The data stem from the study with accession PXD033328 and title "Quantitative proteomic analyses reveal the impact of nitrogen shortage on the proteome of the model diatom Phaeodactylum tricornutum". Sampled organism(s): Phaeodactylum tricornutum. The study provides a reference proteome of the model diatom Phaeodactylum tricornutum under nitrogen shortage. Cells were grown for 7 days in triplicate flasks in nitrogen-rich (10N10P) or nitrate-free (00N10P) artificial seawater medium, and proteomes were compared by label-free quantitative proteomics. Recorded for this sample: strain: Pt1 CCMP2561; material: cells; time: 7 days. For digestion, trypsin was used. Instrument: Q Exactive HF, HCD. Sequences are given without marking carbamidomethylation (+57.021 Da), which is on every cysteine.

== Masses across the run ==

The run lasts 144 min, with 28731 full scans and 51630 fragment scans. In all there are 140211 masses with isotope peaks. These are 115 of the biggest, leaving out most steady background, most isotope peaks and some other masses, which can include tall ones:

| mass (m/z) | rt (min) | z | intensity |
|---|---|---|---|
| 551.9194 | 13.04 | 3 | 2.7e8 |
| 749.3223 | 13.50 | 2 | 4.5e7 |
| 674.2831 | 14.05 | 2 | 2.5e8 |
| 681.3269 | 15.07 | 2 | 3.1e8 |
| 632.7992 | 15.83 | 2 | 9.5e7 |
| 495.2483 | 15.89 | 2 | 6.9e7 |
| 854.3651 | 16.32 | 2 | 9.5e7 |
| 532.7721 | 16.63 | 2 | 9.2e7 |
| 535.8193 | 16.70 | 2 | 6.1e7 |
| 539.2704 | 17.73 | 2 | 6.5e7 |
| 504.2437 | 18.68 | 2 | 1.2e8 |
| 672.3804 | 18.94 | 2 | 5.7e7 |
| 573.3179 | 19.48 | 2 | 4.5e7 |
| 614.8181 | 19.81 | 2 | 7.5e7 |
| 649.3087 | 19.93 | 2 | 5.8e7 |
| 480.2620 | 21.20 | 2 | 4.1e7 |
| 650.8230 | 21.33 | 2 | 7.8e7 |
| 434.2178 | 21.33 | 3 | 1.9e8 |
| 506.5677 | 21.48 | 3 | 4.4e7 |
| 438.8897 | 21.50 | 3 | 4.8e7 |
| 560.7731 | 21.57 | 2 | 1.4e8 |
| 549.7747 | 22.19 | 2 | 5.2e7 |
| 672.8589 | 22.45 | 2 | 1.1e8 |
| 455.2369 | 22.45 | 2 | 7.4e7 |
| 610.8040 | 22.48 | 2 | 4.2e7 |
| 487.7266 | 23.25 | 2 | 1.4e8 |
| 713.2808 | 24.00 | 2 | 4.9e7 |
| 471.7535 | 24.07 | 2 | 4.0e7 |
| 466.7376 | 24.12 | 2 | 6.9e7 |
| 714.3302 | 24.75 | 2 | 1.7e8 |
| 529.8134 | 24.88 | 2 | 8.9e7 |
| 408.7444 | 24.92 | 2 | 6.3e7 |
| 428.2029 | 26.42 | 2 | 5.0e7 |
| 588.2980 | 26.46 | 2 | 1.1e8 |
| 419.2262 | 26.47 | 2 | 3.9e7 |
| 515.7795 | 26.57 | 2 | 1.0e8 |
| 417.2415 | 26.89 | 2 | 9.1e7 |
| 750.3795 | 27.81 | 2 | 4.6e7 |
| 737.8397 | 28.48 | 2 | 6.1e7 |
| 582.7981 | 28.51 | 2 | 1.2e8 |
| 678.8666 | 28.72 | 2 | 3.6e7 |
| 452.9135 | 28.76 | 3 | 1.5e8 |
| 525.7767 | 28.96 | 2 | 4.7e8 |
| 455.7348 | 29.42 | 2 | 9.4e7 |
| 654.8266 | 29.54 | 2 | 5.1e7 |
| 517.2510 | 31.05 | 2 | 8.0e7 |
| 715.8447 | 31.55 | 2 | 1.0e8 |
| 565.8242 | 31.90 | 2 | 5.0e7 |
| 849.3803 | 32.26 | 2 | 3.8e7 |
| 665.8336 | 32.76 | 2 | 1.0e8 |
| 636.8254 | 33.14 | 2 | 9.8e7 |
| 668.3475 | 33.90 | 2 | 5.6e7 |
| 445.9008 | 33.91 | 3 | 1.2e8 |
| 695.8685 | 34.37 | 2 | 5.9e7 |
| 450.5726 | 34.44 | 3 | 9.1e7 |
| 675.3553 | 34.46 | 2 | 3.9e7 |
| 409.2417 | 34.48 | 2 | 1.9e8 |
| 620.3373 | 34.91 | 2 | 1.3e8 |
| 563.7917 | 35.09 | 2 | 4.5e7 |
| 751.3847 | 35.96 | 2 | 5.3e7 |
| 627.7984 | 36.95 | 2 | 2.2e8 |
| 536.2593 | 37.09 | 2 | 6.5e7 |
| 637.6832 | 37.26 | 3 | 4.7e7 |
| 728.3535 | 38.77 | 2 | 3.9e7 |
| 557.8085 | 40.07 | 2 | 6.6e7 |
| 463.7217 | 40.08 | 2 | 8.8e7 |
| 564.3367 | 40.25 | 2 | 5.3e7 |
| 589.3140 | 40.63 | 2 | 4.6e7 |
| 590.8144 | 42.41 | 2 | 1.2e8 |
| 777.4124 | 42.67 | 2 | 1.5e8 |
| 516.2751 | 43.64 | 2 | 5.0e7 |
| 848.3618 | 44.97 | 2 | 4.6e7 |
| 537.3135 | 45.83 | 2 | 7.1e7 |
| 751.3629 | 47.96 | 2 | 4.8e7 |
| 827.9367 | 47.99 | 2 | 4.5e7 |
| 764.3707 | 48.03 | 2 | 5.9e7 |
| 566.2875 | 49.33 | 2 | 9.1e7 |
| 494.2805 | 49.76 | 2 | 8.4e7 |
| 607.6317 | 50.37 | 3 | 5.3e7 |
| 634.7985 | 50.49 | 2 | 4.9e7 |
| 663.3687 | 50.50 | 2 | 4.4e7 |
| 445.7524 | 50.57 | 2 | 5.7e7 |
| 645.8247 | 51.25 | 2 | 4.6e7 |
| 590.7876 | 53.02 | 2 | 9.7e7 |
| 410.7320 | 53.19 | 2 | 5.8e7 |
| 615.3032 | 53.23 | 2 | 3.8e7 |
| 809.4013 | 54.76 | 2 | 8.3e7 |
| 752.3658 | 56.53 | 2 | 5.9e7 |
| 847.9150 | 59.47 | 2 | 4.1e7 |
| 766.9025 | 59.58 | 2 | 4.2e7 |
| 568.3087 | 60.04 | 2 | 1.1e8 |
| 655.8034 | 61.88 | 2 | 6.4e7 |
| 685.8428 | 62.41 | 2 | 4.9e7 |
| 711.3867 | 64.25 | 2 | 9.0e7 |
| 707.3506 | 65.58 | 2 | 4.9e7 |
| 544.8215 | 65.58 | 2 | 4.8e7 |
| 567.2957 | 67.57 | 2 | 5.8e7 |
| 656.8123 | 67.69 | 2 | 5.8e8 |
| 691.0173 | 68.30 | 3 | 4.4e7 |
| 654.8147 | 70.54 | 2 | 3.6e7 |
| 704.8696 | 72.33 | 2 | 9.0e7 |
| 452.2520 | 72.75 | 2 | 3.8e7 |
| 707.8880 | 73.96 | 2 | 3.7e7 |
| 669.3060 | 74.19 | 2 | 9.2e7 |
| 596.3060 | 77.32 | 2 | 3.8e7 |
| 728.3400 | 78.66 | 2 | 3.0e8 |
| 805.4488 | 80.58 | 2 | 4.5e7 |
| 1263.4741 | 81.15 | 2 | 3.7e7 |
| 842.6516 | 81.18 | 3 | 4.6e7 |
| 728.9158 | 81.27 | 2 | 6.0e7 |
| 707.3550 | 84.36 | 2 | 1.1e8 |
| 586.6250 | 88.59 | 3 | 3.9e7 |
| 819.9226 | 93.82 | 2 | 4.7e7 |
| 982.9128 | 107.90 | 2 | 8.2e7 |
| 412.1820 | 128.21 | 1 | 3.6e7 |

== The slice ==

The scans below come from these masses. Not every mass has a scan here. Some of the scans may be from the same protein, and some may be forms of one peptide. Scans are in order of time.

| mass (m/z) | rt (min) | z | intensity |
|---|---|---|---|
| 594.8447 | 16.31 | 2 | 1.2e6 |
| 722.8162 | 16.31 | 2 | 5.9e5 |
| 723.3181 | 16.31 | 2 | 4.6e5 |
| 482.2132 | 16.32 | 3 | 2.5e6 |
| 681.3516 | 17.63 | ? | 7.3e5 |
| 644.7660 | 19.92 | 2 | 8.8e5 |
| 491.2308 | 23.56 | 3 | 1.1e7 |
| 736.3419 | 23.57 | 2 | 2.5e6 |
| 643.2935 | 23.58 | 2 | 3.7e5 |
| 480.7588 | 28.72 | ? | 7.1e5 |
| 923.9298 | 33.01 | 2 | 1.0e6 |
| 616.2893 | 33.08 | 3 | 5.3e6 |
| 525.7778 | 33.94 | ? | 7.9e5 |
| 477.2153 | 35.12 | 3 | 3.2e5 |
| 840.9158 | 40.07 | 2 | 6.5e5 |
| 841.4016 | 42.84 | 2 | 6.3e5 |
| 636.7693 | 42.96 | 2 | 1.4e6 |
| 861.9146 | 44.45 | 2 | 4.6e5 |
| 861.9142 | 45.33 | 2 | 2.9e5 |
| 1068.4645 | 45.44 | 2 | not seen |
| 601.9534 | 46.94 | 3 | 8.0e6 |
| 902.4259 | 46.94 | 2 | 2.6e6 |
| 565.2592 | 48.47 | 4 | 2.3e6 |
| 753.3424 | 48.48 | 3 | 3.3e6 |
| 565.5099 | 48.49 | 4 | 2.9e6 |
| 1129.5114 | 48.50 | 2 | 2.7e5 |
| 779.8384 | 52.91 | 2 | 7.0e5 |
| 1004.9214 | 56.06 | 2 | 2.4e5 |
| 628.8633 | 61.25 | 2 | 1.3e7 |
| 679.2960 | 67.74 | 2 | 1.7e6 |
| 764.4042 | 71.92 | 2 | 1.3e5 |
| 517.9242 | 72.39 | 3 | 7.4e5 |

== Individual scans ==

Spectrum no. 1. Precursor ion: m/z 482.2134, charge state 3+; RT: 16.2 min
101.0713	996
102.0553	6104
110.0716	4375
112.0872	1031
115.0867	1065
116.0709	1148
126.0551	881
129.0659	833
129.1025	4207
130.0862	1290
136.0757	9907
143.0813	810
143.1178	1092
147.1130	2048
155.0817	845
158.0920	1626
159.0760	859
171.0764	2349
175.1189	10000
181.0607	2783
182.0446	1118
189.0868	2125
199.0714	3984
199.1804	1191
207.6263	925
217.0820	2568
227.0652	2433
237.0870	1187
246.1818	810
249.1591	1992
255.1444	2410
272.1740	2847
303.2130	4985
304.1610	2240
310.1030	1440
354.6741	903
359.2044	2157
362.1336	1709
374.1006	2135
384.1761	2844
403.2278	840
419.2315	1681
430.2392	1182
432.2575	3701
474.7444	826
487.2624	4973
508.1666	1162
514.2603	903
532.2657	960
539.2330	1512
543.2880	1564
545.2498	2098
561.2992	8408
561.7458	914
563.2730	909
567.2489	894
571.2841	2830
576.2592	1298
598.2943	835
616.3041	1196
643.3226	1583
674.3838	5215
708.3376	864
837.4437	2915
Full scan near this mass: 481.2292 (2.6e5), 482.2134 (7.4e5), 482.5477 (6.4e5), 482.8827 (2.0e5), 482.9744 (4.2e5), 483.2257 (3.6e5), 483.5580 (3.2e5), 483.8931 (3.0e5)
Match: EDM[Oxidation]SEYLEEKR, confident
Protein: Histidine kinase/HSP90-like ATPase domain-containing protein (PHATRDRAFT_55230, B7GES3)
Fragment assignments: 102.06 [a1] | 112.09 [R-NH3 immonium] | 136.08 [Y immonium] | 158.09 [y1-NH3] | 175.12 [y1] | 207.63 [y3-H2O 2+] | 217.08 [a2] | 227.07 [b2-H2O] | 303.21 [y2] | 374.10 [b3-H2O] | 419.23 [y6 2+] | 432.26 [y3] | 474.74 [y7-H2O 2+] | 543.29 [y4-H2O] | 561.30 [y4] | 674.38 [y5] | 837.44 [y6]

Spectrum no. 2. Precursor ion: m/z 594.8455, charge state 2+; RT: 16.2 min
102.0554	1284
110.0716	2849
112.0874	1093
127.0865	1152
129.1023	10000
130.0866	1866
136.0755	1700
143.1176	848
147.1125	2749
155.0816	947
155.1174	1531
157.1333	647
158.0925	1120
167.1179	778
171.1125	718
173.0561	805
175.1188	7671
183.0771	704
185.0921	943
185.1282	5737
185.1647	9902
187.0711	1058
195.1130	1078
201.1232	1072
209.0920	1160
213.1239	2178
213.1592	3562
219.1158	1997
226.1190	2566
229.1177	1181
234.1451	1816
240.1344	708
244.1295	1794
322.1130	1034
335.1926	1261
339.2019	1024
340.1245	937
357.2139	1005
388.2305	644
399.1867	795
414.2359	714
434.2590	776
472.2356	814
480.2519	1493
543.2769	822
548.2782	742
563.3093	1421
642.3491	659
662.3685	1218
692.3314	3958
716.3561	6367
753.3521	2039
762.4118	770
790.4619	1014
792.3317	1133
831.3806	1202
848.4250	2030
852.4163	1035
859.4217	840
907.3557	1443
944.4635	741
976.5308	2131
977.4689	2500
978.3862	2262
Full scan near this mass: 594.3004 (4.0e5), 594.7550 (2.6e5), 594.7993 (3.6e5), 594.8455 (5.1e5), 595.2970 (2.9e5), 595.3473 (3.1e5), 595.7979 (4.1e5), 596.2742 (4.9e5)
Match: LVADKVEVTSK, confident
Protein: Histidine kinase/HSP90-like ATPase domain-containing protein (PHATRDRAFT_55230, B7GES3)
Fragment assignments: 102.06 [E immonium] | 129.10 [y1-H2O] | 130.09 [y1-NH3] | 147.11 [y1] | 185.16 [a2] | 213.16 [b2] | 234.15 [y2] | 335.19 [y3] | 339.20 [internal KVE-H2O] | 357.21 [internal KVE] | 414.24 [internal VADK] | 434.26 [y4] | 472.24 [internal DKVE] | 480.25 [y9-NH3 2+] | 563.31 [y5] | 662.37 [y6] | 790.46 [y7] | 976.53 [y9]

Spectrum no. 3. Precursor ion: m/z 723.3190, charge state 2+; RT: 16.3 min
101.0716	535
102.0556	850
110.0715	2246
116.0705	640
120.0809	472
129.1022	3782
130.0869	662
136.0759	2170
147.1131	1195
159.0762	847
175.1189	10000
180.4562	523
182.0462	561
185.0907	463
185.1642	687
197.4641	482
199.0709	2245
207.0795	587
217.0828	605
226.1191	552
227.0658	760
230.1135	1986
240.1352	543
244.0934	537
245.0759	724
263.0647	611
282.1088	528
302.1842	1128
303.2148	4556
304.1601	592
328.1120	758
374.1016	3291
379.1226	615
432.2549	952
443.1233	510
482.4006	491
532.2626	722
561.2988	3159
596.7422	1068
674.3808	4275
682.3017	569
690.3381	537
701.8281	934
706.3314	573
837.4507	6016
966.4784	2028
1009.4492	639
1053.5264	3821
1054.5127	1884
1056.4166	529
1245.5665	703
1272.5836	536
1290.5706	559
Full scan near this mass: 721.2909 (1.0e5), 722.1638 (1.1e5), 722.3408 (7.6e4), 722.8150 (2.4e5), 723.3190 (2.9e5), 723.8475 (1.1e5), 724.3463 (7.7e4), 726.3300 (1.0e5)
Match: EDM[Oxidation]SEYLEEKR isolated at M+1, confident
Protein: Histidine kinase/HSP90-like ATPase domain-containing protein (PHATRDRAFT_55230, B7GES3)
Fragment assignments: 102.06 [a1] | 136.08 [Y immonium] | 175.12 [y1] | 217.08 [a2] | 227.07 [b2-H2O] | 245.08 [b2] | 303.21 [y2] | 328.11 [b3-CH4SO] | 374.10 [b3-H2O] | 432.25 [y3] | 561.30 [y4] | 674.38 [y5] | 837.45 [y6] | 966.48 [y7] | 1053.53 [y8]

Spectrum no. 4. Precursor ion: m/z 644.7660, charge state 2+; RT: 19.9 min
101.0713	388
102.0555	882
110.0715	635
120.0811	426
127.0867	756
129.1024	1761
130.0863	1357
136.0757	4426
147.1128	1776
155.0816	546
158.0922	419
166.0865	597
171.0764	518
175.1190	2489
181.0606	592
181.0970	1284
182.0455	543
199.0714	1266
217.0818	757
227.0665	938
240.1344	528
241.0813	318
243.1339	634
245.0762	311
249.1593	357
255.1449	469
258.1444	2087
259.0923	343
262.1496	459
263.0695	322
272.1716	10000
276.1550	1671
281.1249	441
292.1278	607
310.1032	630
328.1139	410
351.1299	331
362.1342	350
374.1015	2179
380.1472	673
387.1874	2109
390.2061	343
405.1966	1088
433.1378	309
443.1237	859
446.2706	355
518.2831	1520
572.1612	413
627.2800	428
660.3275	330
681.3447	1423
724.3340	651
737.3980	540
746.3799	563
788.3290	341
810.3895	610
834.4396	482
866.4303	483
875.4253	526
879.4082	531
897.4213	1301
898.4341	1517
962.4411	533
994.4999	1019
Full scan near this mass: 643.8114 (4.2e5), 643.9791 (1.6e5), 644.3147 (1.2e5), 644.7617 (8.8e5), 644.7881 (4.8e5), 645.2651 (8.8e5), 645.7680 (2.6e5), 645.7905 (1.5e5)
Relative to scan 1, this peptide measures about 156.10 Da lighter. Moved by the same mass: that scan's y2 to 147.11 (y1 here), y3 to 276.16 (y2 here), y4 to 405.20 (y3 here), y5 to 518.28 (y4 here), y6 to 681.34 (y5 here).
Match: EDM[Oxidation]SEYLEEK, confident
Protein: Histidine kinase/HSP90-like ATPase domain-containing protein (PHATRDRAFT_55230, B7GES3)
Fragment assignments: 102.06 [a1] | 129.10 [y1-H2O] | 130.09 [y1-NH3] | 136.08 [Y immonium] | 147.11 [y1] | 217.08 [a2] | 227.07 [b2-H2O] | 245.08 [b2] | 258.14 [y2-H2O] | 276.16 [y2] | 328.11 [b3-CH4SO] | 362.13 [internal SEY-H2O] | 374.10 [b3-H2O] | 380.15 [internal SEY] | 387.19 [y3-H2O] | 405.20 [y3] | 518.28 [y4] | 681.34 [y5] | 810.39 [y6] | 879.41 [y7-H2O] | 897.42 [y7]

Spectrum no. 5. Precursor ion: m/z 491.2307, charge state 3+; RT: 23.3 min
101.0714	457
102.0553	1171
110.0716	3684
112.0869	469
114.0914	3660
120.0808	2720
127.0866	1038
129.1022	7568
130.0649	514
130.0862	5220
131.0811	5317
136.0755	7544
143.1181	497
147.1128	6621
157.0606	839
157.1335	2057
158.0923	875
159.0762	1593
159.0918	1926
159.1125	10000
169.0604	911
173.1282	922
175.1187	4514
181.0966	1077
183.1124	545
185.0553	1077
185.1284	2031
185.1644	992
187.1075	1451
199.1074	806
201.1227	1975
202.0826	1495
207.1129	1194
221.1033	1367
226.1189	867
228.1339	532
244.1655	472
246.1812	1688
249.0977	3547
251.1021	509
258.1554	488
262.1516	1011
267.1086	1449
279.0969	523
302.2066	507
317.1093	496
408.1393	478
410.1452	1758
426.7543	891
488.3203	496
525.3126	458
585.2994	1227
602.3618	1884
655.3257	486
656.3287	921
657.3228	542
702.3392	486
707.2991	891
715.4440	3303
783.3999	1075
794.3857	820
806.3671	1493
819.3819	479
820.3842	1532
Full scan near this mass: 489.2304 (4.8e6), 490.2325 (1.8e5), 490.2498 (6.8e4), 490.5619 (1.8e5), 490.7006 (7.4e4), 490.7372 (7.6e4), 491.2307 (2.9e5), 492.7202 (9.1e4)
Match: SVSNDWEEHAAVK, confident
Protein: Histidine kinase/HSP90-like ATPase domain-containing protein (PHATRDRAFT_55230, B7GES3)
Fragment assignments: 102.06 [E immonium] | 110.07 [H immonium] | 129.10 [y1-H2O] | 130.09 [y1-NH3] | 147.11 [y1] | 159.09 [W immonium] | 159.11 [y3 2+] | 187.11 [b2] | 246.18 [y2] | 317.11 [internal SND] | 525.31 [y5] | 783.40 [y7]

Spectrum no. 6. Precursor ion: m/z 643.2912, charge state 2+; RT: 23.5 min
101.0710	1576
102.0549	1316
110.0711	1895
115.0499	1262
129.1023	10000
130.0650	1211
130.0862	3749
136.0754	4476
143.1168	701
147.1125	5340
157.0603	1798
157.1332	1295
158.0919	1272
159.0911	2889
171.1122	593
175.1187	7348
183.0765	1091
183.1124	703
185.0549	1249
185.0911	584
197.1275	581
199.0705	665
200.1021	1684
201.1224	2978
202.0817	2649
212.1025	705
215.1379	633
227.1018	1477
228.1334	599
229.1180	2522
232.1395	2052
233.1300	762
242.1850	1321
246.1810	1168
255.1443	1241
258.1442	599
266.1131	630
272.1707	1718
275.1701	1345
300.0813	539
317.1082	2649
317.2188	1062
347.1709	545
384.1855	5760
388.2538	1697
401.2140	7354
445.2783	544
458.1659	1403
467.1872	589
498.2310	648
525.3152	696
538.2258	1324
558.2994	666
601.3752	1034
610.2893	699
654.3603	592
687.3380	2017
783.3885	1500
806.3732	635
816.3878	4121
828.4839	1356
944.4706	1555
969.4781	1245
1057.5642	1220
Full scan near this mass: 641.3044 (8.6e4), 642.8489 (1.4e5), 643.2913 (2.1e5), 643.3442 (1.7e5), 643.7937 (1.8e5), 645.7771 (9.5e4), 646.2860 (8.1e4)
Relative to scan 5, the neutral mass is about 186.10 Da lighter. The two peak together, so the shorter may have broken off the longer in the ion source. The peaks in common include scan 5's y1, y2, y5 and y7.
Match: SNDWEEHAAVK, confident
Protein: Histidine kinase/HSP90-like ATPase domain-containing protein (PHATRDRAFT_55230, B7GES3)
Fragment assignments: 102.05 [E immonium] | 110.07 [H immonium] | 129.10 [y1-H2O] | 130.09 [y1-NH3] | 147.11 [y1] | 159.09 [W immonium] | 185.05 [b2-NH3] | 202.08 [b2] | 246.18 [y2] | 300.08 [b3-NH3] | 317.11 [b3] | 317.22 [y3] | 388.25 [y4] | 467.19 [internal EEHA] | 525.32 [y5] | 654.36 [y6] | 783.39 [y7] | 969.48 [y8]

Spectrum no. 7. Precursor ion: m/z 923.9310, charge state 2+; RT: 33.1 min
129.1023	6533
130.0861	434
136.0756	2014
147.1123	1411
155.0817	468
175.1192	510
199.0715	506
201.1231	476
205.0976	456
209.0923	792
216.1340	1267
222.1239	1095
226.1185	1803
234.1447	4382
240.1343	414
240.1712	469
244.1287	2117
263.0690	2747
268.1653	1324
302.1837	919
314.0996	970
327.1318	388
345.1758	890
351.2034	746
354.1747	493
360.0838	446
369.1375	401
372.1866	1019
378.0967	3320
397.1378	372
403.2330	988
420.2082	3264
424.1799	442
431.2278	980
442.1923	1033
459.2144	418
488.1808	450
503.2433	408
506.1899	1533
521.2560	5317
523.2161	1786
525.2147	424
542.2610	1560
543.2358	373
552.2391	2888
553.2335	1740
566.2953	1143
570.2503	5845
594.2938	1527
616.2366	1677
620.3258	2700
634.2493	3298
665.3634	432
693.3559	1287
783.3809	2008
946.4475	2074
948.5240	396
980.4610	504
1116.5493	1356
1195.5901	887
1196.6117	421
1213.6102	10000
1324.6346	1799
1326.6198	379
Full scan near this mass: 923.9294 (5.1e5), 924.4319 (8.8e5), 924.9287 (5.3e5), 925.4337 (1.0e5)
Match: M[Oxidation]DDKQPGIYYVTGESK, confident
Protein: Histidine kinase/HSP90-like ATPase domain-containing protein (PHATRDRAFT_55230, B7GES3)
Fragment assignments: 129.10 [y1-H2O] | 130.09 [y1-NH3] | 136.08 [Y immonium] | 147.11 [y1] | 155.08 [internal PG] | 199.07 [b2-CH4SO] | 201.12 [internal VT] | 216.13 [y2-H2O] | 226.12 [internal QP] | 234.14 [y2] | 244.13 [internal DK] | 263.07 [b2] | 268.17 [internal PGI] | 314.10 [b3-CH4SO] | 327.13 [internal YY] | 345.18 [y3-H2O] | 360.08 [b3-H2O] | 372.19 [internal DKQ] | 378.10 [b3] | 420.21 [y4] | 431.23 [internal PGIY] | 442.19 [b4-CH4SO] | 488.18 [b4-H2O] | 503.24 [y5-H2O] | 506.19 [b4] | 521.26 [y5] | 570.25 [b5-CH4SO] | 594.29 [internal PGIYY] | 616.24 [b5-H2O] | 620.33 [y6] | 634.25 [b5] | 693.36 [internal PGIYYV] | 783.38 [y7] | 946.45 [y8] | 1116.55 [y10] | 1195.59 [y11-H2O] | 1213.61 [y11] | 1324.63 [y12-NH3]

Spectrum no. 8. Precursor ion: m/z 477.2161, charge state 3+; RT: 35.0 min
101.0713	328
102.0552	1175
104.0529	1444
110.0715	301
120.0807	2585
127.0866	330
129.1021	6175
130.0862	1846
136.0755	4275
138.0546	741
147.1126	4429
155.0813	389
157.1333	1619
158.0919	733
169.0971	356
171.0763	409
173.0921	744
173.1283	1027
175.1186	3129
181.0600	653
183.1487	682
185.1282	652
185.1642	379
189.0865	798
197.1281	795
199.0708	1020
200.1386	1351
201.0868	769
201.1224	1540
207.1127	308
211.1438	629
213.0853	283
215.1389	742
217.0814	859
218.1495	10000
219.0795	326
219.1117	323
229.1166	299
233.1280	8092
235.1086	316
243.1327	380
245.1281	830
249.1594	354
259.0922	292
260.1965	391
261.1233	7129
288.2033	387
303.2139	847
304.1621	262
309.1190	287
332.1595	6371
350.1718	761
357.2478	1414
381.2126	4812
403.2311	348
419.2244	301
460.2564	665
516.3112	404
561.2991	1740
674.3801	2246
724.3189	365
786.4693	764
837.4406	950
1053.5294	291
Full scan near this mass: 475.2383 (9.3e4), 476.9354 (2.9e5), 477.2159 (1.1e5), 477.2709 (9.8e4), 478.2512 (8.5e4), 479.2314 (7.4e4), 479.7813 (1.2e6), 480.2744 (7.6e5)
Match: EDMSEYLEEKR isolated at M+1, leaning
Protein: Histidine kinase/HSP90-like ATPase domain-containing protein (PHATRDRAFT_55230, B7GES3), if the peptide is right
Fragment assignments: 102.06 [a1] | 104.05 [M immonium] | 136.08 [Y immonium] | 158.09 [y1-NH3] | 175.12 [y1] | 217.08 [a2] | 303.21 [y2] | 419.22 [y6 2+] | 561.30 [y4] | 674.38 [y5] | 837.44 [y6] | 1053.53 [y8]

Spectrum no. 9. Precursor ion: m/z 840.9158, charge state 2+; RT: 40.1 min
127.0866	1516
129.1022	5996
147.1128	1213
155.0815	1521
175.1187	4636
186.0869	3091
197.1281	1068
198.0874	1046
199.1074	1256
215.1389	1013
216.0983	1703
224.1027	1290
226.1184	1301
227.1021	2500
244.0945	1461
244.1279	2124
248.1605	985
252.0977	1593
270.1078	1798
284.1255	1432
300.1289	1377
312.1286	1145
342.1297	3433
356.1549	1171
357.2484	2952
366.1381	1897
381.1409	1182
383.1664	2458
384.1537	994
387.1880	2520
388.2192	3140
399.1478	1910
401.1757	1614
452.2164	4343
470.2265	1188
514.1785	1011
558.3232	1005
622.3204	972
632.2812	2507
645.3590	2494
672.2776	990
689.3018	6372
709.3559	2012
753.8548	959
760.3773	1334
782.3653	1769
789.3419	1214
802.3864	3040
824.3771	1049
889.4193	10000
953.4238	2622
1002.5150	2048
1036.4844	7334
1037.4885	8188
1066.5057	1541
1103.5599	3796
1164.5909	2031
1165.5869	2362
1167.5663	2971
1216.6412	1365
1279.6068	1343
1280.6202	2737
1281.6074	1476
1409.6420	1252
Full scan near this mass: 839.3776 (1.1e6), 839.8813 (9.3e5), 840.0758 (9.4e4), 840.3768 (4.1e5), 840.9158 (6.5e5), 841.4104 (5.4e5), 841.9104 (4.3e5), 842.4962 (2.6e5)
Match: ANNTLTIEDSGIGM[Oxidation]TK, fairly confident
Protein: Histidine kinase/HSP90-like ATPase domain-containing protein (PHATRDRAFT_55230, B7GES3)
Fragment assignments: 129.10 [y1-H2O] | 147.11 [y1] | 186.09 [b2] | 248.16 [y2] | 300.13 [b3] | 383.17 [b4-H2O] | 384.15 [b4-NH3] | 388.22 [y4-CH4SO] | 401.18 [b4] | 452.22 [y4] | 558.32 [y6-CH4SO] | 622.32 [y6] | 645.36 [y7-CH4SO] | 709.36 [y7] | 760.38 [y8-CH4SO] | 824.38 [y8] | 953.42 [y9] | 1002.52 [y10-CH4SO] | 1066.51 [y10] | 1103.56 [y11-CH4SO] | 1167.57 [y11] | 1216.64 [y12-CH4SO] | 1280.62 [y12]
Another precursor seems to contribute: DGPEDKFSLGPCAER (2+), giving 175.12 [y1] | 270.11 [b3] | 399.15 [b4] | 514.18 [b5] | 632.28 [y5] | 689.30 [y6] | 789.34 [b7] | 802.39 [y7] | 889.42 [y8] | 1036.48 [y9] | 1279.61 [y11]

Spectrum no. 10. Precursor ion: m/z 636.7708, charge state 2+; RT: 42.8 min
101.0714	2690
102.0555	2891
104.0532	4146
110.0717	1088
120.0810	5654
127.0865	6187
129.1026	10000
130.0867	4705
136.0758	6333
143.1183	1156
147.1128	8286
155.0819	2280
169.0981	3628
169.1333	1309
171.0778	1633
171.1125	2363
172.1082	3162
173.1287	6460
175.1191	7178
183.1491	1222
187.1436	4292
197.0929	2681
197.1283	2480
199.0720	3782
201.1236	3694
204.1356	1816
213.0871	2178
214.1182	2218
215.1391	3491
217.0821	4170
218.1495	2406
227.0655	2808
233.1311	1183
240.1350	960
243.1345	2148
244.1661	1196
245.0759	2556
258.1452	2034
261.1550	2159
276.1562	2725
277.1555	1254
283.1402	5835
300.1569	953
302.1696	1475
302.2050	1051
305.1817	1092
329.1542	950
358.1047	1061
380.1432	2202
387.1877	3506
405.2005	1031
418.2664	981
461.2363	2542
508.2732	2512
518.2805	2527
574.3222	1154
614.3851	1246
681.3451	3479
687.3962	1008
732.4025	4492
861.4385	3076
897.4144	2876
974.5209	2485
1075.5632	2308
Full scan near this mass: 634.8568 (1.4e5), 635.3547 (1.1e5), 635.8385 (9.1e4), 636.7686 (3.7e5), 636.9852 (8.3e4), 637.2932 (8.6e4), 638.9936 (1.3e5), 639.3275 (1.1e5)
Against scan 4, the neutral mass is about 15.99 Da lighter. Recurring here: scan 4's b2, y1, y2, y3, y4, y5 and y7.
Match: EDMSEYLEEK, confident
Protein: Histidine kinase/HSP90-like ATPase domain-containing protein (PHATRDRAFT_55230, B7GES3)
Fragment assignments: 102.06 [a1] | 104.05 [M immonium] | 129.10 [y1-H2O] | 130.09 [y1-NH3] | 136.08 [Y immonium] | 147.11 [y1] | 217.08 [a2] | 227.07 [b2-H2O] | 245.08 [b2] | 258.15 [y2-H2O] | 276.16 [y2] | 358.10 [b3-H2O] | 380.14 [internal SEY] | 387.19 [y3-H2O] | 405.20 [y3] | 518.28 [y4] | 681.35 [y5] | 897.41 [y7]

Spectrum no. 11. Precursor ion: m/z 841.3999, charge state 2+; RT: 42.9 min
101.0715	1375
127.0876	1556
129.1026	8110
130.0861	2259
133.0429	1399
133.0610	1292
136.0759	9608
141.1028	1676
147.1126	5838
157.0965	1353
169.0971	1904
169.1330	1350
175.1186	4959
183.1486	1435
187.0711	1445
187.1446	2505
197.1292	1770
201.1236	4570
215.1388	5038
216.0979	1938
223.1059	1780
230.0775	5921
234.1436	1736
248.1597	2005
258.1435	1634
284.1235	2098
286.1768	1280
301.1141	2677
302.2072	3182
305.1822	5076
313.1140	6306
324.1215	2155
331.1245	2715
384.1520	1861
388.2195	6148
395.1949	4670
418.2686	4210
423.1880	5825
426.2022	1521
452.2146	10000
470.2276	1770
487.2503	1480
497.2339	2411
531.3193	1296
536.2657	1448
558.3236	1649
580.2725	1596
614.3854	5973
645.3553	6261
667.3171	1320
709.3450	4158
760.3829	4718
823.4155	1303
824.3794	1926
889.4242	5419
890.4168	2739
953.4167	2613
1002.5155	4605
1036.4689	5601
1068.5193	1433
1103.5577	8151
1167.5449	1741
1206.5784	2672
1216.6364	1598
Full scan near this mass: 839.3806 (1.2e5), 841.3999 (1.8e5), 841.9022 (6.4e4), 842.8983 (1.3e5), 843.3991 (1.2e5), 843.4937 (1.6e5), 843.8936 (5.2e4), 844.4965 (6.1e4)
Relative to scan 9, the neutral mass is about 0.97 Da heavier. Shared peaks include scan 9's y1, y2, y4, y7, y8, y9 and y11.
Match: AN[Deamidated]NTLTIEDSGIGM[Oxidation]TK, fairly confident
Protein: Histidine kinase/HSP90-like ATPase domain-containing protein (PHATRDRAFT_55230, B7GES3)
Fragment assignments: 129.10 [y1-H2O] | 130.09 [y1-NH3] | 147.11 [y1] | 187.07 [b2] | 248.16 [y2] | 258.14 [internal SGI] | 301.11 [b3] | 313.11 [internal N[Deamidated]NT-H2O] | 331.12 [internal N[Deamidated]NT] | 384.15 [b4-H2O] | 388.22 [y4-CH4SO] | 395.19 [y3] | 452.21 [y4] | 497.23 [b5-H2O] | 558.32 [y6-CH4SO] | 645.36 [y7-CH4SO] | 709.35 [y7] | 760.38 [y8-CH4SO] | 824.38 [y8] | 889.42 [y9-CH4SO] | 953.42 [y9] | 1103.56 [y11-CH4SO] | 1167.54 [y11] | 1216.64 [y12-CH4SO]

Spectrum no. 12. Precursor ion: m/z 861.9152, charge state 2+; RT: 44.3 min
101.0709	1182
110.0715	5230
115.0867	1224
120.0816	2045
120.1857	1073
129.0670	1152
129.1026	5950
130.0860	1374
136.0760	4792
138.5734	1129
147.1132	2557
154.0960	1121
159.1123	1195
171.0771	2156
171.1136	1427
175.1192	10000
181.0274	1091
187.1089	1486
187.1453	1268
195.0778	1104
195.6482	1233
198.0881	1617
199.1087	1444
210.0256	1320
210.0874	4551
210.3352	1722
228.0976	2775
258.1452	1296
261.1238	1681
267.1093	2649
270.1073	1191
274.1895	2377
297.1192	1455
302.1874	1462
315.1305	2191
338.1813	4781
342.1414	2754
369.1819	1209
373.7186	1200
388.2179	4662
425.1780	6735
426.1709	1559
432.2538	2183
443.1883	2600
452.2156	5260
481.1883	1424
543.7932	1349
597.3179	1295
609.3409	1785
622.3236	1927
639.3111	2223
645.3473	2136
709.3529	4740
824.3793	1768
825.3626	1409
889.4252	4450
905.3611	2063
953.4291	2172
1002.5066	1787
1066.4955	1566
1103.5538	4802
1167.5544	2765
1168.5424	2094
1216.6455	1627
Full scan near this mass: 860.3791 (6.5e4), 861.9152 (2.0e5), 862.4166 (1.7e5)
Compared with scan 9, this peptide measures about 42.00 Da heavier. Recurring here: scan 9's y1, y4, y6, y7, y8, y9, y10 and y11.
Match: [Acetyl]-ANNTLTIEDSGIGM[Oxidation]TK, fairly confident
Protein: Histidine kinase/HSP90-like ATPase domain-containing protein (PHATRDRAFT_55230, B7GES3)
Fragment assignments: 129.10 [y1-H2O] | 130.09 [y1-NH3] | 147.11 [y1] | 210.09 [b2-H2O] | 228.10 [b2] | 258.15 [internal SGI] | 342.14 [b3] | 388.22 [y4-CH4SO] | 425.18 [b4-H2O] | 443.19 [b4] | 452.22 [y4] | 622.32 [y6] | 639.31 [b6-H2O] | 709.35 [y7] | 824.38 [y8] | 889.43 [y9-CH4SO] | 953.43 [y9] | 1002.51 [y10-CH4SO] | 1066.50 [y10] | 1103.55 [y11-CH4SO] | 1167.55 [y11] | 1216.65 [y12-CH4SO]

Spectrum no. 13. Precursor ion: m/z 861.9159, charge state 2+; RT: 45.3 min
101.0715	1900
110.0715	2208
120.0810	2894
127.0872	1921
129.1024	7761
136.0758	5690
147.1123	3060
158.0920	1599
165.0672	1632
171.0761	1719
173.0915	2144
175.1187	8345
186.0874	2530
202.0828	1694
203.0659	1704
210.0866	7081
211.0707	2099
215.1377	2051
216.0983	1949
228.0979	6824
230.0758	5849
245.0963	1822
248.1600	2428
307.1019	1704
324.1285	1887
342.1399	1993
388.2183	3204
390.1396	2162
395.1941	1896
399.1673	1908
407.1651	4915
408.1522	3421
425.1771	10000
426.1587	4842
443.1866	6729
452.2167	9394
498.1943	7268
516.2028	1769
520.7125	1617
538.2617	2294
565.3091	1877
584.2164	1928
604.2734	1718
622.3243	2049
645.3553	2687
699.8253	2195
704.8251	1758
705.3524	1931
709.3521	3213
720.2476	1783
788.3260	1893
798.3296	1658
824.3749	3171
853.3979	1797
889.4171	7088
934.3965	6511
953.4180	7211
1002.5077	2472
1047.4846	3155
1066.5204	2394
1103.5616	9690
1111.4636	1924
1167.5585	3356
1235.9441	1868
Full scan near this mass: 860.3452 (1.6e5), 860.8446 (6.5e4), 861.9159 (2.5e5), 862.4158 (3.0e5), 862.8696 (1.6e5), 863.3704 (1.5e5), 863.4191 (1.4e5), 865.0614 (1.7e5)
Same precursor as scan 12. Shared peaks include scan 12's b4, y1, y4, y6, y7, y8, y9 and y11.
Match: [Acetyl]-ANNTLTIEDSGIGM[Oxidation]TK, leaning
Protein: Histidine kinase/HSP90-like ATPase domain-containing protein (PHATRDRAFT_55230, B7GES3), if the peptide is right
Fragment assignments: 129.10 [y1-H2O] | 147.11 [y1] | 210.09 [b2-H2O] | 211.07 [b2-NH3] | 228.10 [b2] | 248.16 [y2] | 324.13 [b3-H2O] | 342.14 [b3] | 388.22 [y4-CH4SO] | 395.19 [y3] | 425.18 [b4-H2O] | 426.16 [b4-NH3] | 443.19 [b4] | 452.22 [y4] | 538.26 [b5-H2O] | 565.31 [y5] | 622.32 [y6] | 645.36 [y7-CH4SO] | 709.35 [y7] | 824.37 [y8] | 853.40 [parent-NH3 2+] | 953.42 [y9] | 1002.51 [y10-CH4SO] | 1066.52 [y10] | 1103.56 [y11-CH4SO] | 1167.56 [y11]

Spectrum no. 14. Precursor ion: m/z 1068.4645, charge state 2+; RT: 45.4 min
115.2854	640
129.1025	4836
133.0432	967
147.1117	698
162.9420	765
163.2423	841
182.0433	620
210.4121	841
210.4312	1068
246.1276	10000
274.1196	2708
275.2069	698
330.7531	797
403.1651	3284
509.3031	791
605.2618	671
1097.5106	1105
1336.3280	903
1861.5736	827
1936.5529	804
Match: CIEM[Oxidation]FNDLTENEDAYKK, fairly confident
Protein: Histidine kinase/HSP90-like ATPase domain-containing protein (PHATRDRAFT_55230, B7GES3)
Fragment assignments: 129.10 [y1-H2O] | 133.04 [a1] | 147.11 [y1] | 246.13 [a2] | 274.12 [b2] | 275.21 [y2] | 403.17 [b3] | 509.30 [y4] | 1097.51 [y9]

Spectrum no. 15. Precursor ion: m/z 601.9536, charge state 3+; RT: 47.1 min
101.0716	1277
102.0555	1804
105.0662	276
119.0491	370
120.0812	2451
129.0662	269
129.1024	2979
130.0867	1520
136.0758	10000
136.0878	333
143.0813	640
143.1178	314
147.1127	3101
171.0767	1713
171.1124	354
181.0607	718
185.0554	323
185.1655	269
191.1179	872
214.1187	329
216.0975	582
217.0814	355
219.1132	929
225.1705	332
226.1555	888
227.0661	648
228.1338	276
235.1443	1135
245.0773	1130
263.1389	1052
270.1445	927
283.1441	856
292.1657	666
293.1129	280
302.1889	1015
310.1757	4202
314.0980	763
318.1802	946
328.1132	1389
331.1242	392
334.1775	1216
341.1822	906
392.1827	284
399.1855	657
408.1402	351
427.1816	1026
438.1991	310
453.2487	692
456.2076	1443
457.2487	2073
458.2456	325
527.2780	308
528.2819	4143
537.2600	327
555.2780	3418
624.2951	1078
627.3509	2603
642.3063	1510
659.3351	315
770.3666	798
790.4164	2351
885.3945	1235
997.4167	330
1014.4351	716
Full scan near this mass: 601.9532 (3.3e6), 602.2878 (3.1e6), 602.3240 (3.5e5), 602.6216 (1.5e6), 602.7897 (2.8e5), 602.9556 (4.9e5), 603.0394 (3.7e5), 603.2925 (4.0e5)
Match: KPDDVSQDEYVAFYK, confident
Protein: Histidine kinase/HSP90-like ATPase domain-containing protein (PHATRDRAFT_55230, B7GES3)
Fragment assignments: 101.07 [Q immonium] | 102.06 [E immonium] | 105.07 [b2-NH3 2+] | 120.08 [F immonium] | 129.10 [y1-H2O] | 130.09 [y1-NH3] | 136.08 [Y immonium] | 143.12 [internal VA-CO] | 147.11 [y1] | 171.11 [internal VA] | 191.12 [internal AF-CO] | 216.10 [internal SQ] | 217.08 [internal DE-CO] | 219.11 [internal AF] | 226.16 [b2] | 227.07 [internal DE-H2O] | 235.14 [internal YV-CO] | 245.08 [internal DE] | 263.14 [internal YV] | 292.17 [y2-H2O] | 293.11 [internal EY] | 310.18 [y2] | 318.18 [internal VAF] | 328.11 [internal PDD] | 331.12 [internal SQD] | 334.18 [internal YVA] | 341.18 [b3] | 392.18 [internal EYV] | 408.14 [internal DEY] | 427.18 [internal PDDV] | 438.20 [b4-H2O] | 456.21 [b4] | 457.25 [y3] | 528.28 [y4] | 555.28 [b5] | 624.30 [b6-H2O] | 627.35 [y5] | 642.31 [b6] | 770.37 [b7] | 790.42 [y6] | 885.39 [b8] | 997.42 [b9-NH3] | 1014.44 [b9]

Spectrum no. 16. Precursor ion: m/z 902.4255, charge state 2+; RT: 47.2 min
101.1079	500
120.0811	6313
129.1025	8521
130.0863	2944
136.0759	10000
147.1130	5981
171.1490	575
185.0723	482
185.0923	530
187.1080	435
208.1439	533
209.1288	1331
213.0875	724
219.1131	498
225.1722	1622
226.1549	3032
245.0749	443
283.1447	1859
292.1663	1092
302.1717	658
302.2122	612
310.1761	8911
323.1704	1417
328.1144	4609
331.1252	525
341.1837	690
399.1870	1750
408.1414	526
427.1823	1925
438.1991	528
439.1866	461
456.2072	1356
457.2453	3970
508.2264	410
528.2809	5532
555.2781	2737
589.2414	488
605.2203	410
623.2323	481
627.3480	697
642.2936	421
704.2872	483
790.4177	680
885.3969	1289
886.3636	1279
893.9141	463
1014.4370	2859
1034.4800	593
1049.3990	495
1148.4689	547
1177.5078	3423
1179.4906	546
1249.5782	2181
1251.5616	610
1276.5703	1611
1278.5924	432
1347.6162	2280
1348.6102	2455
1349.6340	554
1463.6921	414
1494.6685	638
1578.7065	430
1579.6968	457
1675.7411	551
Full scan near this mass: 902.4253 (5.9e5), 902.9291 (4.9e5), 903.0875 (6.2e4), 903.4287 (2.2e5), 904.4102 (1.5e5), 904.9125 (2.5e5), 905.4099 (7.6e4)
Same neutral mass as scan 15, at another charge and at about the same time. Shared peaks include scan 15's b8, b9, y1, y2, y3, y4, y5 and y6.
Match: KPDDVSQDEYVAFYK, confident
Protein: Histidine kinase/HSP90-like ATPase domain-containing protein (PHATRDRAFT_55230, B7GES3)
Fragment assignments: 101.11 [a1] | 120.08 [F immonium] | 129.10 [y1-H2O] | 130.09 [y1-NH3] | 136.08 [Y immonium] | 147.11 [y1] | 185.09 [internal PD-CO] | 187.11 [internal VS] | 208.14 [b2-H2O] | 209.13 [b2-NH3] | 213.09 [internal PD] | 219.11 [internal AF] | 226.15 [b2] | 245.07 [internal DE] | 292.17 [y2-H2O] | 310.18 [y2] | 323.17 [b3-H2O] | 328.11 [internal PDD] | 331.13 [internal SQD] | 341.18 [b3] | 408.14 [internal DEY] | 427.18 [internal PDDV] | 438.20 [b4-H2O] | 439.19 [b4-NH3] | 456.21 [b4] | 457.25 [y3] | 528.28 [y4] | 555.28 [b5] | 627.35 [y5] | 790.42 [y6] | 885.40 [b8] | 893.91 [parent-NH3 2+] | 1014.44 [b9] | 1034.48 [y8] | 1177.51 [b10] | 1249.58 [y10] | 1276.57 [b11] | 1347.62 [b12] | 1348.61 [b12 isotope] | 1463.69 [y12] | 1494.67 [b13] | 1578.71 [y13] | 1579.70 [y13 isotope] | 1675.74 [y14]

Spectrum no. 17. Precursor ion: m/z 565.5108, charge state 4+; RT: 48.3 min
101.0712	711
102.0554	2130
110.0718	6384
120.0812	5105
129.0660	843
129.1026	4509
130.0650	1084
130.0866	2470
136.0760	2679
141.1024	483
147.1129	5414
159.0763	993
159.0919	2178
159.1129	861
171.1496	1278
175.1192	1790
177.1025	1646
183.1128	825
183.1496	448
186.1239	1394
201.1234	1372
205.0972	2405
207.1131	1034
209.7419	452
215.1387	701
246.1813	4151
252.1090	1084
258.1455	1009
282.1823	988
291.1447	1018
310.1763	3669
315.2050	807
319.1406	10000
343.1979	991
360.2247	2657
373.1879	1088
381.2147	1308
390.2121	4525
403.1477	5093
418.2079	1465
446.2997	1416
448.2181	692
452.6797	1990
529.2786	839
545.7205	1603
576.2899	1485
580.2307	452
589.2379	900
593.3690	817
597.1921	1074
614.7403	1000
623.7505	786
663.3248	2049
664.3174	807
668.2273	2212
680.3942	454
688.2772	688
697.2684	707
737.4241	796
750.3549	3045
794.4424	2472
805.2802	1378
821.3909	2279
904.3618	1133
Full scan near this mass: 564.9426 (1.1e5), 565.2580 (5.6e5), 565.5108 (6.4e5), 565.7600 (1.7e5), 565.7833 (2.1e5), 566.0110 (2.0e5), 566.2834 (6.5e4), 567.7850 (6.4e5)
Match: HNDDDAHVWSSEAGGSFTVVK isolated at M+1, confident
Protein: Histidine kinase/HSP90-like ATPase domain-containing protein (PHATRDRAFT_55230, B7GES3)
Fragment assignments: 101.07 [internal AG-CO] | 102.06 [E immonium] | 110.07 [H immonium] | 120.08 [F immonium] | 129.07 [internal AG] | 129.10 [y1-H2O] | 130.09 [y1-NH3] | 147.11 [y1] | 159.09 [W immonium] | 183.11 [internal TV-H2O] | 201.12 [internal TV] | 215.14 [y4-NH3 2+] | 246.18 [y2] | 252.11 [b2] | 373.19 [internal VWS] | 403.15 [b7 2+] | 446.30 [y4] | 452.68 [b8 2+] | 545.72 [b9 2+] | 576.29 [y12-NH3 2+] | 580.23 [b10-H2O 2+] | 589.24 [b10 2+] | 593.37 [y5] | 597.19 [b5] | 623.75 [b11-H2O 2+] | 668.23 [b6] | 680.39 [y6] | 688.28 [b12-H2O 2+] | 697.27 [b12 2+] | 737.42 [y7] | 794.44 [y8] | 805.28 [b7] | 904.36 [b8]

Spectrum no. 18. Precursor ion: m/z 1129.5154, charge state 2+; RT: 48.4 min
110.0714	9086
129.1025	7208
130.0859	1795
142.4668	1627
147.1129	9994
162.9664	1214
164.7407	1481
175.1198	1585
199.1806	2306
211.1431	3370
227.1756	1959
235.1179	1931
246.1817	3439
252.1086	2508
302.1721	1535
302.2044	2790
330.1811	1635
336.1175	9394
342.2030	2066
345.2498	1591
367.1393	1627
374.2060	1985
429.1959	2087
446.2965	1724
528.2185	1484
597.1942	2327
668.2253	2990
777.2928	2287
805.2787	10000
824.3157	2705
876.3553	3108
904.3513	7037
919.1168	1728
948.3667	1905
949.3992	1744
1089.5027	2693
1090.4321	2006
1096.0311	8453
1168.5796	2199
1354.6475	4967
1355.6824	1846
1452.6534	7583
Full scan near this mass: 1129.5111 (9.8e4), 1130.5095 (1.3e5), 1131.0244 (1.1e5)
Match: HNDDDAHVWSSEAGGSFTVVK, fairly confident
Protein: Histidine kinase/HSP90-like ATPase domain-containing protein (PHATRDRAFT_55230, B7GES3)
Fragment assignments: 110.07 [H immonium] | 129.10 [y1-H2O] | 130.09 [y1-NH3] | 147.11 [y1] | 246.18 [y2] | 252.11 [b2] | 345.25 [y3] | 367.14 [b3] | 446.30 [y4] | 597.19 [b5] | 668.23 [b6] | 777.29 [a7] | 805.28 [b7] | 824.32 [b16-H2O 2+] | 876.36 [a8] | 904.35 [b8] | 948.37 [b18-H2O 2+] | 1090.43 [b9] | 1168.58 [y12] | 1354.65 [y13]

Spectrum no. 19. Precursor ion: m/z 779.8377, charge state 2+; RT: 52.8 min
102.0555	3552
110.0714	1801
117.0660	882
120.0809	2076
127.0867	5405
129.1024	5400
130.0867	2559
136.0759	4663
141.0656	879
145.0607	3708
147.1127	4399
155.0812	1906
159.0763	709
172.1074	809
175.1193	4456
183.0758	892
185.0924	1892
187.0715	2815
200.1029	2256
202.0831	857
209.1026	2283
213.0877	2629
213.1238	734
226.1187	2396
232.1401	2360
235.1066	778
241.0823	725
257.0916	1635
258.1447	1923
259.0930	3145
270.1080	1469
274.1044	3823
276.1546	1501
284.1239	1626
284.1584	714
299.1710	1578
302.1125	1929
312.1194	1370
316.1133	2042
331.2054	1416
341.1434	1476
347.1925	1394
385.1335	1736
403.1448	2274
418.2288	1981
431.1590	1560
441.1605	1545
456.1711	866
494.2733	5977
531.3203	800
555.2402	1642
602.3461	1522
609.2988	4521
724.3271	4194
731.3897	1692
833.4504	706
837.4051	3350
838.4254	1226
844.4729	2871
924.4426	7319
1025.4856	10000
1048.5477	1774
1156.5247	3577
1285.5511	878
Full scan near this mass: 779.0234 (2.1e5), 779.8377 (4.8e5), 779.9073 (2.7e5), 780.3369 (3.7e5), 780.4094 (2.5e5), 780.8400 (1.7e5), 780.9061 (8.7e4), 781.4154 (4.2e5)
Match: SGEEMTSLDDYVGR, confident
Protein: Histidine kinase/HSP90-like ATPase domain-containing protein (PHATRDRAFT_55230, B7GES3)
Fragment assignments: 102.06 [E immonium] | 117.07 [a2] | 136.08 [Y immonium] | 145.06 [b2] | 159.08 [internal GE-CO] | 175.12 [y1] | 187.07 [internal GE] | 232.14 [y2] | 241.08 [internal EE-H2O] | 259.09 [internal EE] | 274.10 [b3] | 316.11 [internal GEE] | 331.21 [y3] | 385.13 [b4-H2O] | 403.14 [b4] | 494.27 [y4] | 609.30 [y5] | 724.33 [y6] | 837.41 [y7] | 924.44 [y8] | 1025.49 [y9] | 1156.52 [y10] | 1285.55 [y11]

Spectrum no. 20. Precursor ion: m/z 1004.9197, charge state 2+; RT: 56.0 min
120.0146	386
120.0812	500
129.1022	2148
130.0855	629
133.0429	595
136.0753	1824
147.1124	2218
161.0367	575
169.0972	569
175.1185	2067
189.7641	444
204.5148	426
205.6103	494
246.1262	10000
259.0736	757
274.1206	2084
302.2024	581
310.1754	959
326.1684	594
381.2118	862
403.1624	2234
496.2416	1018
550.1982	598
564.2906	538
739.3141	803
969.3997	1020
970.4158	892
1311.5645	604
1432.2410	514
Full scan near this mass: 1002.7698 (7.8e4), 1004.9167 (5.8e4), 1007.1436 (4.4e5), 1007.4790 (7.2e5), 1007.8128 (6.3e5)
Match: CIEM[Oxidation]FNDLTENEDAYK isolated at M+1, confident
Protein: Histidine kinase/HSP90-like ATPase domain-containing protein (PHATRDRAFT_55230, B7GES3)
Fragment assignments: 120.08 [F immonium] | 129.10 [y1-H2O] | 130.09 [y1-NH3] | 133.04 [a1] | 136.08 [Y immonium] | 147.11 [y1] | 246.13 [a2] | 274.12 [b2] | 310.18 [y2] | 381.21 [y3] | 403.16 [b3] | 496.24 [y4] | 550.20 [b4] | 1311.56 [y11]

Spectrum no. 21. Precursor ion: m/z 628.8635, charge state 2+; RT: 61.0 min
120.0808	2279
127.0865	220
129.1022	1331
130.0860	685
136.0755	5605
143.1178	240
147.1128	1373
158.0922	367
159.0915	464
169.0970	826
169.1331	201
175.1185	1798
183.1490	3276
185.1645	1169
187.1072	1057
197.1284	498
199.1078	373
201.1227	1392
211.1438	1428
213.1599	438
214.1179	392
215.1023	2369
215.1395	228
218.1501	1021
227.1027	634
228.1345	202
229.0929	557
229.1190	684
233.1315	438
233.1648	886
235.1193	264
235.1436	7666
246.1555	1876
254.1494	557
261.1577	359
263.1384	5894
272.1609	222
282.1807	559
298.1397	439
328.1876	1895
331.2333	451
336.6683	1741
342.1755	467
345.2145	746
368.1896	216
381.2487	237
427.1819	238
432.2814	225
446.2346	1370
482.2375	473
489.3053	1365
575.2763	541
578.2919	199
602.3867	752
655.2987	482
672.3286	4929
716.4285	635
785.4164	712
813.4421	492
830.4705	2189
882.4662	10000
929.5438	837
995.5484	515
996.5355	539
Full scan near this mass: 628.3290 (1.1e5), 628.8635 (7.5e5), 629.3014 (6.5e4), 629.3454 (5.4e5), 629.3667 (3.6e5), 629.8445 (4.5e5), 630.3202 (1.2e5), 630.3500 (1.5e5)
Match: VDLVNNLGTIAK, confident
Protein: Histidine kinase/HSP90-like ATPase domain-containing protein (PHATRDRAFT_55230, B7GES3)
Fragment assignments: 129.10 [y1-H2O] | 130.09 [y1-NH3] | 147.11 [y1] | 187.11 [a2] | 201.12 [y2-NH3] | 215.10 [b2] | 218.15 [y2] | 254.15 [internal LGT-H2O] | 272.16 [internal LGT] | 328.19 [b3] | 331.23 [y3] | 342.18 [internal NNL] | 432.28 [y4] | 489.31 [y5] | 602.39 [y6] | 716.43 [y7] | 813.44 [y8-NH3] | 830.47 [y8] | 929.54 [y9]

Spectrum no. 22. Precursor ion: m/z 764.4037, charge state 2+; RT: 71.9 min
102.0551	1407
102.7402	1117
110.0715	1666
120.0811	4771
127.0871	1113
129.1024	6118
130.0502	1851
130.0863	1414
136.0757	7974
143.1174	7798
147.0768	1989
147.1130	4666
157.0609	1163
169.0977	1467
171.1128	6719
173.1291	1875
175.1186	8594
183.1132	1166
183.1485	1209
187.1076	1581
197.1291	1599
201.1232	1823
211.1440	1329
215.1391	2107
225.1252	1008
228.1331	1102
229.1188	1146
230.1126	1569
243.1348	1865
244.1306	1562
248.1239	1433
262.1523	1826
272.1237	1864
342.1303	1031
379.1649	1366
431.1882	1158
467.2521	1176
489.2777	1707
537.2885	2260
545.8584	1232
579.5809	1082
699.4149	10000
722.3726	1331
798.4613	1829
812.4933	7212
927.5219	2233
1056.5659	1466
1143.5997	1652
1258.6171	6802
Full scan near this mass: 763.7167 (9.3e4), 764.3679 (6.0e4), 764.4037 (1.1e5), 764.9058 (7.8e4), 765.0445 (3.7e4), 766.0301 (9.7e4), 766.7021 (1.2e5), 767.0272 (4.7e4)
Match: GIVDSEDLPLNISR, confident
Protein: Histidine kinase/HSP90-like ATPase domain-containing protein (PHATRDRAFT_55230, B7GES3)
Fragment assignments: 102.06 [E immonium] | 143.12 [a2] | 171.11 [b2] | 173.13 [internal IS-CO] | 175.12 [y1] | 183.11 [internal IS-H2O] | 183.15 [internal LP-CO] | 201.12 [internal IS] | 211.14 [internal LP] | 228.13 [internal LN] | 229.12 [internal DL] | 262.15 [y2] | 489.28 [y4] | 699.41 [y6] | 812.49 [y7] | 927.52 [y8] | 1056.57 [y9] | 1143.60 [y10] | 1258.62 [y11]

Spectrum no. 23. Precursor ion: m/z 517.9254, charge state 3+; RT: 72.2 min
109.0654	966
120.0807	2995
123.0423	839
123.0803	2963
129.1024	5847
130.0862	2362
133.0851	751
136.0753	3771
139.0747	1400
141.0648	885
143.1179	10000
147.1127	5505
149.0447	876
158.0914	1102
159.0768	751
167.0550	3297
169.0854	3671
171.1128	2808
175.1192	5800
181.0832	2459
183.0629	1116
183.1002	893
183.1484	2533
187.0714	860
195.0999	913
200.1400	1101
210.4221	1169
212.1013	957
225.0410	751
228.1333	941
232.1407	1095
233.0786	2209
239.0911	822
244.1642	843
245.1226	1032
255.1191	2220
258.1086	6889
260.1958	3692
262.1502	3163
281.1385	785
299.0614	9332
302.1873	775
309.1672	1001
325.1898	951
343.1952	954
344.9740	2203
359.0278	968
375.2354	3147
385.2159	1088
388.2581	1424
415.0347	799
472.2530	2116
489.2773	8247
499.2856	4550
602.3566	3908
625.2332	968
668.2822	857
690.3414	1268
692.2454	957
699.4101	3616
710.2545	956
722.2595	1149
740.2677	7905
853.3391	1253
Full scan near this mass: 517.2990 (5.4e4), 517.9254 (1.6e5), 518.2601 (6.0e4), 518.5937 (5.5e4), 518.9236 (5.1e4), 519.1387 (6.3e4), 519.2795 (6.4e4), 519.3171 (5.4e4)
Relative to scan 22, this peptide measures about 23.96 Da heavier. Shared peaks include scan 22's b2, y1, y2, y4 and y6.
Match: GIVDSEDLPLNISR with an aluminium ion in place of three protons (+23.958 Da); the site is not settled, fairly confident
Protein: Histidine kinase/HSP90-like ATPase domain-containing protein (PHATRDRAFT_55230, B7GES3)
Fragment assignments: 143.12 [a2] | 158.09 [y1-NH3] | 171.11 [b2] | 175.12 [y1] | 245.12 [y2-NH3] | 262.15 [y2] | 375.24 [y3] | 385.22 [b4] | 472.25 [y4-NH3] | 489.28 [y4] | 602.36 [y5] | 625.23 [b6] | 699.41 [y6] | 722.26 [b7-H2O] | 740.27 [b7] | 853.34 [b8]

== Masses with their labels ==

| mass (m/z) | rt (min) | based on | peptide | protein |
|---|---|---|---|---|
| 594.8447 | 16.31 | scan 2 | LVADKVEVTSK | Histidine kinase/HSP90-like ATPase domain-containing protein (B7GES3) |
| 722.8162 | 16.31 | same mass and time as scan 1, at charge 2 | EDM[Oxidation]SEYLEEKR | Histidine kinase/HSP90-like ATPase domain-containing protein (B7GES3) |
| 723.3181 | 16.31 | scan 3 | EDM[Oxidation]SEYLEEKR isolated at M+1 | Histidine kinase/HSP90-like ATPase domain-containing protein (B7GES3) |
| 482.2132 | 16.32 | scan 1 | EDM[Oxidation]SEYLEEKR | Histidine kinase/HSP90-like ATPase domain-containing protein (B7GES3) |
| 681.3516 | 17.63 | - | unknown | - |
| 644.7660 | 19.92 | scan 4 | EDM[Oxidation]SEYLEEK | Histidine kinase/HSP90-like ATPase domain-containing protein (B7GES3) |
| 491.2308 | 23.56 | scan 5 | SVSNDWEEHAAVK | Histidine kinase/HSP90-like ATPase domain-containing protein (B7GES3) |
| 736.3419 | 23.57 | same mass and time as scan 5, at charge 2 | SVSNDWEEHAAVK | Histidine kinase/HSP90-like ATPase domain-containing protein (B7GES3) |
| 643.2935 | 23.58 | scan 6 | SNDWEEHAAVK | Histidine kinase/HSP90-like ATPase domain-containing protein (B7GES3) |
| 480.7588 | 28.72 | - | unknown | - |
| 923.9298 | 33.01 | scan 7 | M[Oxidation]DDKQPGIYYVTGESK | Histidine kinase/HSP90-like ATPase domain-containing protein (B7GES3) |
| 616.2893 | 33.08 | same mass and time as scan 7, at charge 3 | M[Oxidation]DDKQPGIYYVTGESK | Histidine kinase/HSP90-like ATPase domain-containing protein (B7GES3) |
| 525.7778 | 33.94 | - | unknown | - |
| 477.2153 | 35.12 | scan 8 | EDMSEYLEEKR isolated at M+1 (uncertain) | Histidine kinase/HSP90-like ATPase domain-containing protein (B7GES3), if the peptide is right |
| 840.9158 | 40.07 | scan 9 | ANNTLTIEDSGIGM[Oxidation]TK | Histidine kinase/HSP90-like ATPase domain-containing protein (B7GES3) |
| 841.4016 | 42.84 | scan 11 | AN[Deamidated]NTLTIEDSGIGM[Oxidation]TK | Histidine kinase/HSP90-like ATPase domain-containing protein (B7GES3) |
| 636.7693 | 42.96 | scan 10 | EDMSEYLEEK | Histidine kinase/HSP90-like ATPase domain-containing protein (B7GES3) |
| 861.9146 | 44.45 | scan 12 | [Acetyl]-ANNTLTIEDSGIGM[Oxidation]TK | Histidine kinase/HSP90-like ATPase domain-containing protein (B7GES3) |
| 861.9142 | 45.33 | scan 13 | [Acetyl]-ANNTLTIEDSGIGM[Oxidation]TK (uncertain) | Histidine kinase/HSP90-like ATPase domain-containing protein (B7GES3), if the peptide is right |
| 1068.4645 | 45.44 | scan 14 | CIEM[Oxidation]FNDLTENEDAYKK | Histidine kinase/HSP90-like ATPase domain-containing protein (B7GES3) |
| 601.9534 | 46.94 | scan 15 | KPDDVSQDEYVAFYK | Histidine kinase/HSP90-like ATPase domain-containing protein (B7GES3) |
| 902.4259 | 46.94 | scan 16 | KPDDVSQDEYVAFYK | Histidine kinase/HSP90-like ATPase domain-containing protein (B7GES3) |
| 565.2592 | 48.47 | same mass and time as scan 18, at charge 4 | HNDDDAHVWSSEAGGSFTVVK | Histidine kinase/HSP90-like ATPase domain-containing protein (B7GES3) |
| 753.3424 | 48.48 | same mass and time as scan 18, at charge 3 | HNDDDAHVWSSEAGGSFTVVK | Histidine kinase/HSP90-like ATPase domain-containing protein (B7GES3) |
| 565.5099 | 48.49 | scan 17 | HNDDDAHVWSSEAGGSFTVVK isolated at M+1 | Histidine kinase/HSP90-like ATPase domain-containing protein (B7GES3) |
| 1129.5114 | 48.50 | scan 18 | HNDDDAHVWSSEAGGSFTVVK | Histidine kinase/HSP90-like ATPase domain-containing protein (B7GES3) |
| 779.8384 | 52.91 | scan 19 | SGEEMTSLDDYVGR | Histidine kinase/HSP90-like ATPase domain-containing protein (B7GES3) |
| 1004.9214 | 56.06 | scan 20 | CIEM[Oxidation]FNDLTENEDAYK isolated at M+1 | Histidine kinase/HSP90-like ATPase domain-containing protein (B7GES3) |
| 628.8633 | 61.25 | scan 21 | VDLVNNLGTIAK | Histidine kinase/HSP90-like ATPase domain-containing protein (B7GES3) |
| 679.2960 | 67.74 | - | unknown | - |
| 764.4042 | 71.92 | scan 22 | GIVDSEDLPLNISR | Histidine kinase/HSP90-like ATPase domain-containing protein (B7GES3) |
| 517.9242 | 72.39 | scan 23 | GIVDSEDLPLNISR with an aluminium ion in place of three protons (+23.958 Da) (unlocalised) | Histidine kinase/HSP90-like ATPase domain-containing protein (B7GES3) |

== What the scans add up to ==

- Scans 1, 2, 3, 4, 5, 6, 7, 9, 10, 11, 12, 14, 15, 16, 17, 18, 19, 20, 21, 22 and 23: 14 peptides of Histidine kinase/HSP90-like ATPase domain-containing protein (PHATRDRAFT_55230, B7GES3). These scans cover residues 74-101, 132-163, 181-191, 276-303, 365-378, 398-414 and 448-477 of its 709 residues. Scans 8 and 13 may belong here too.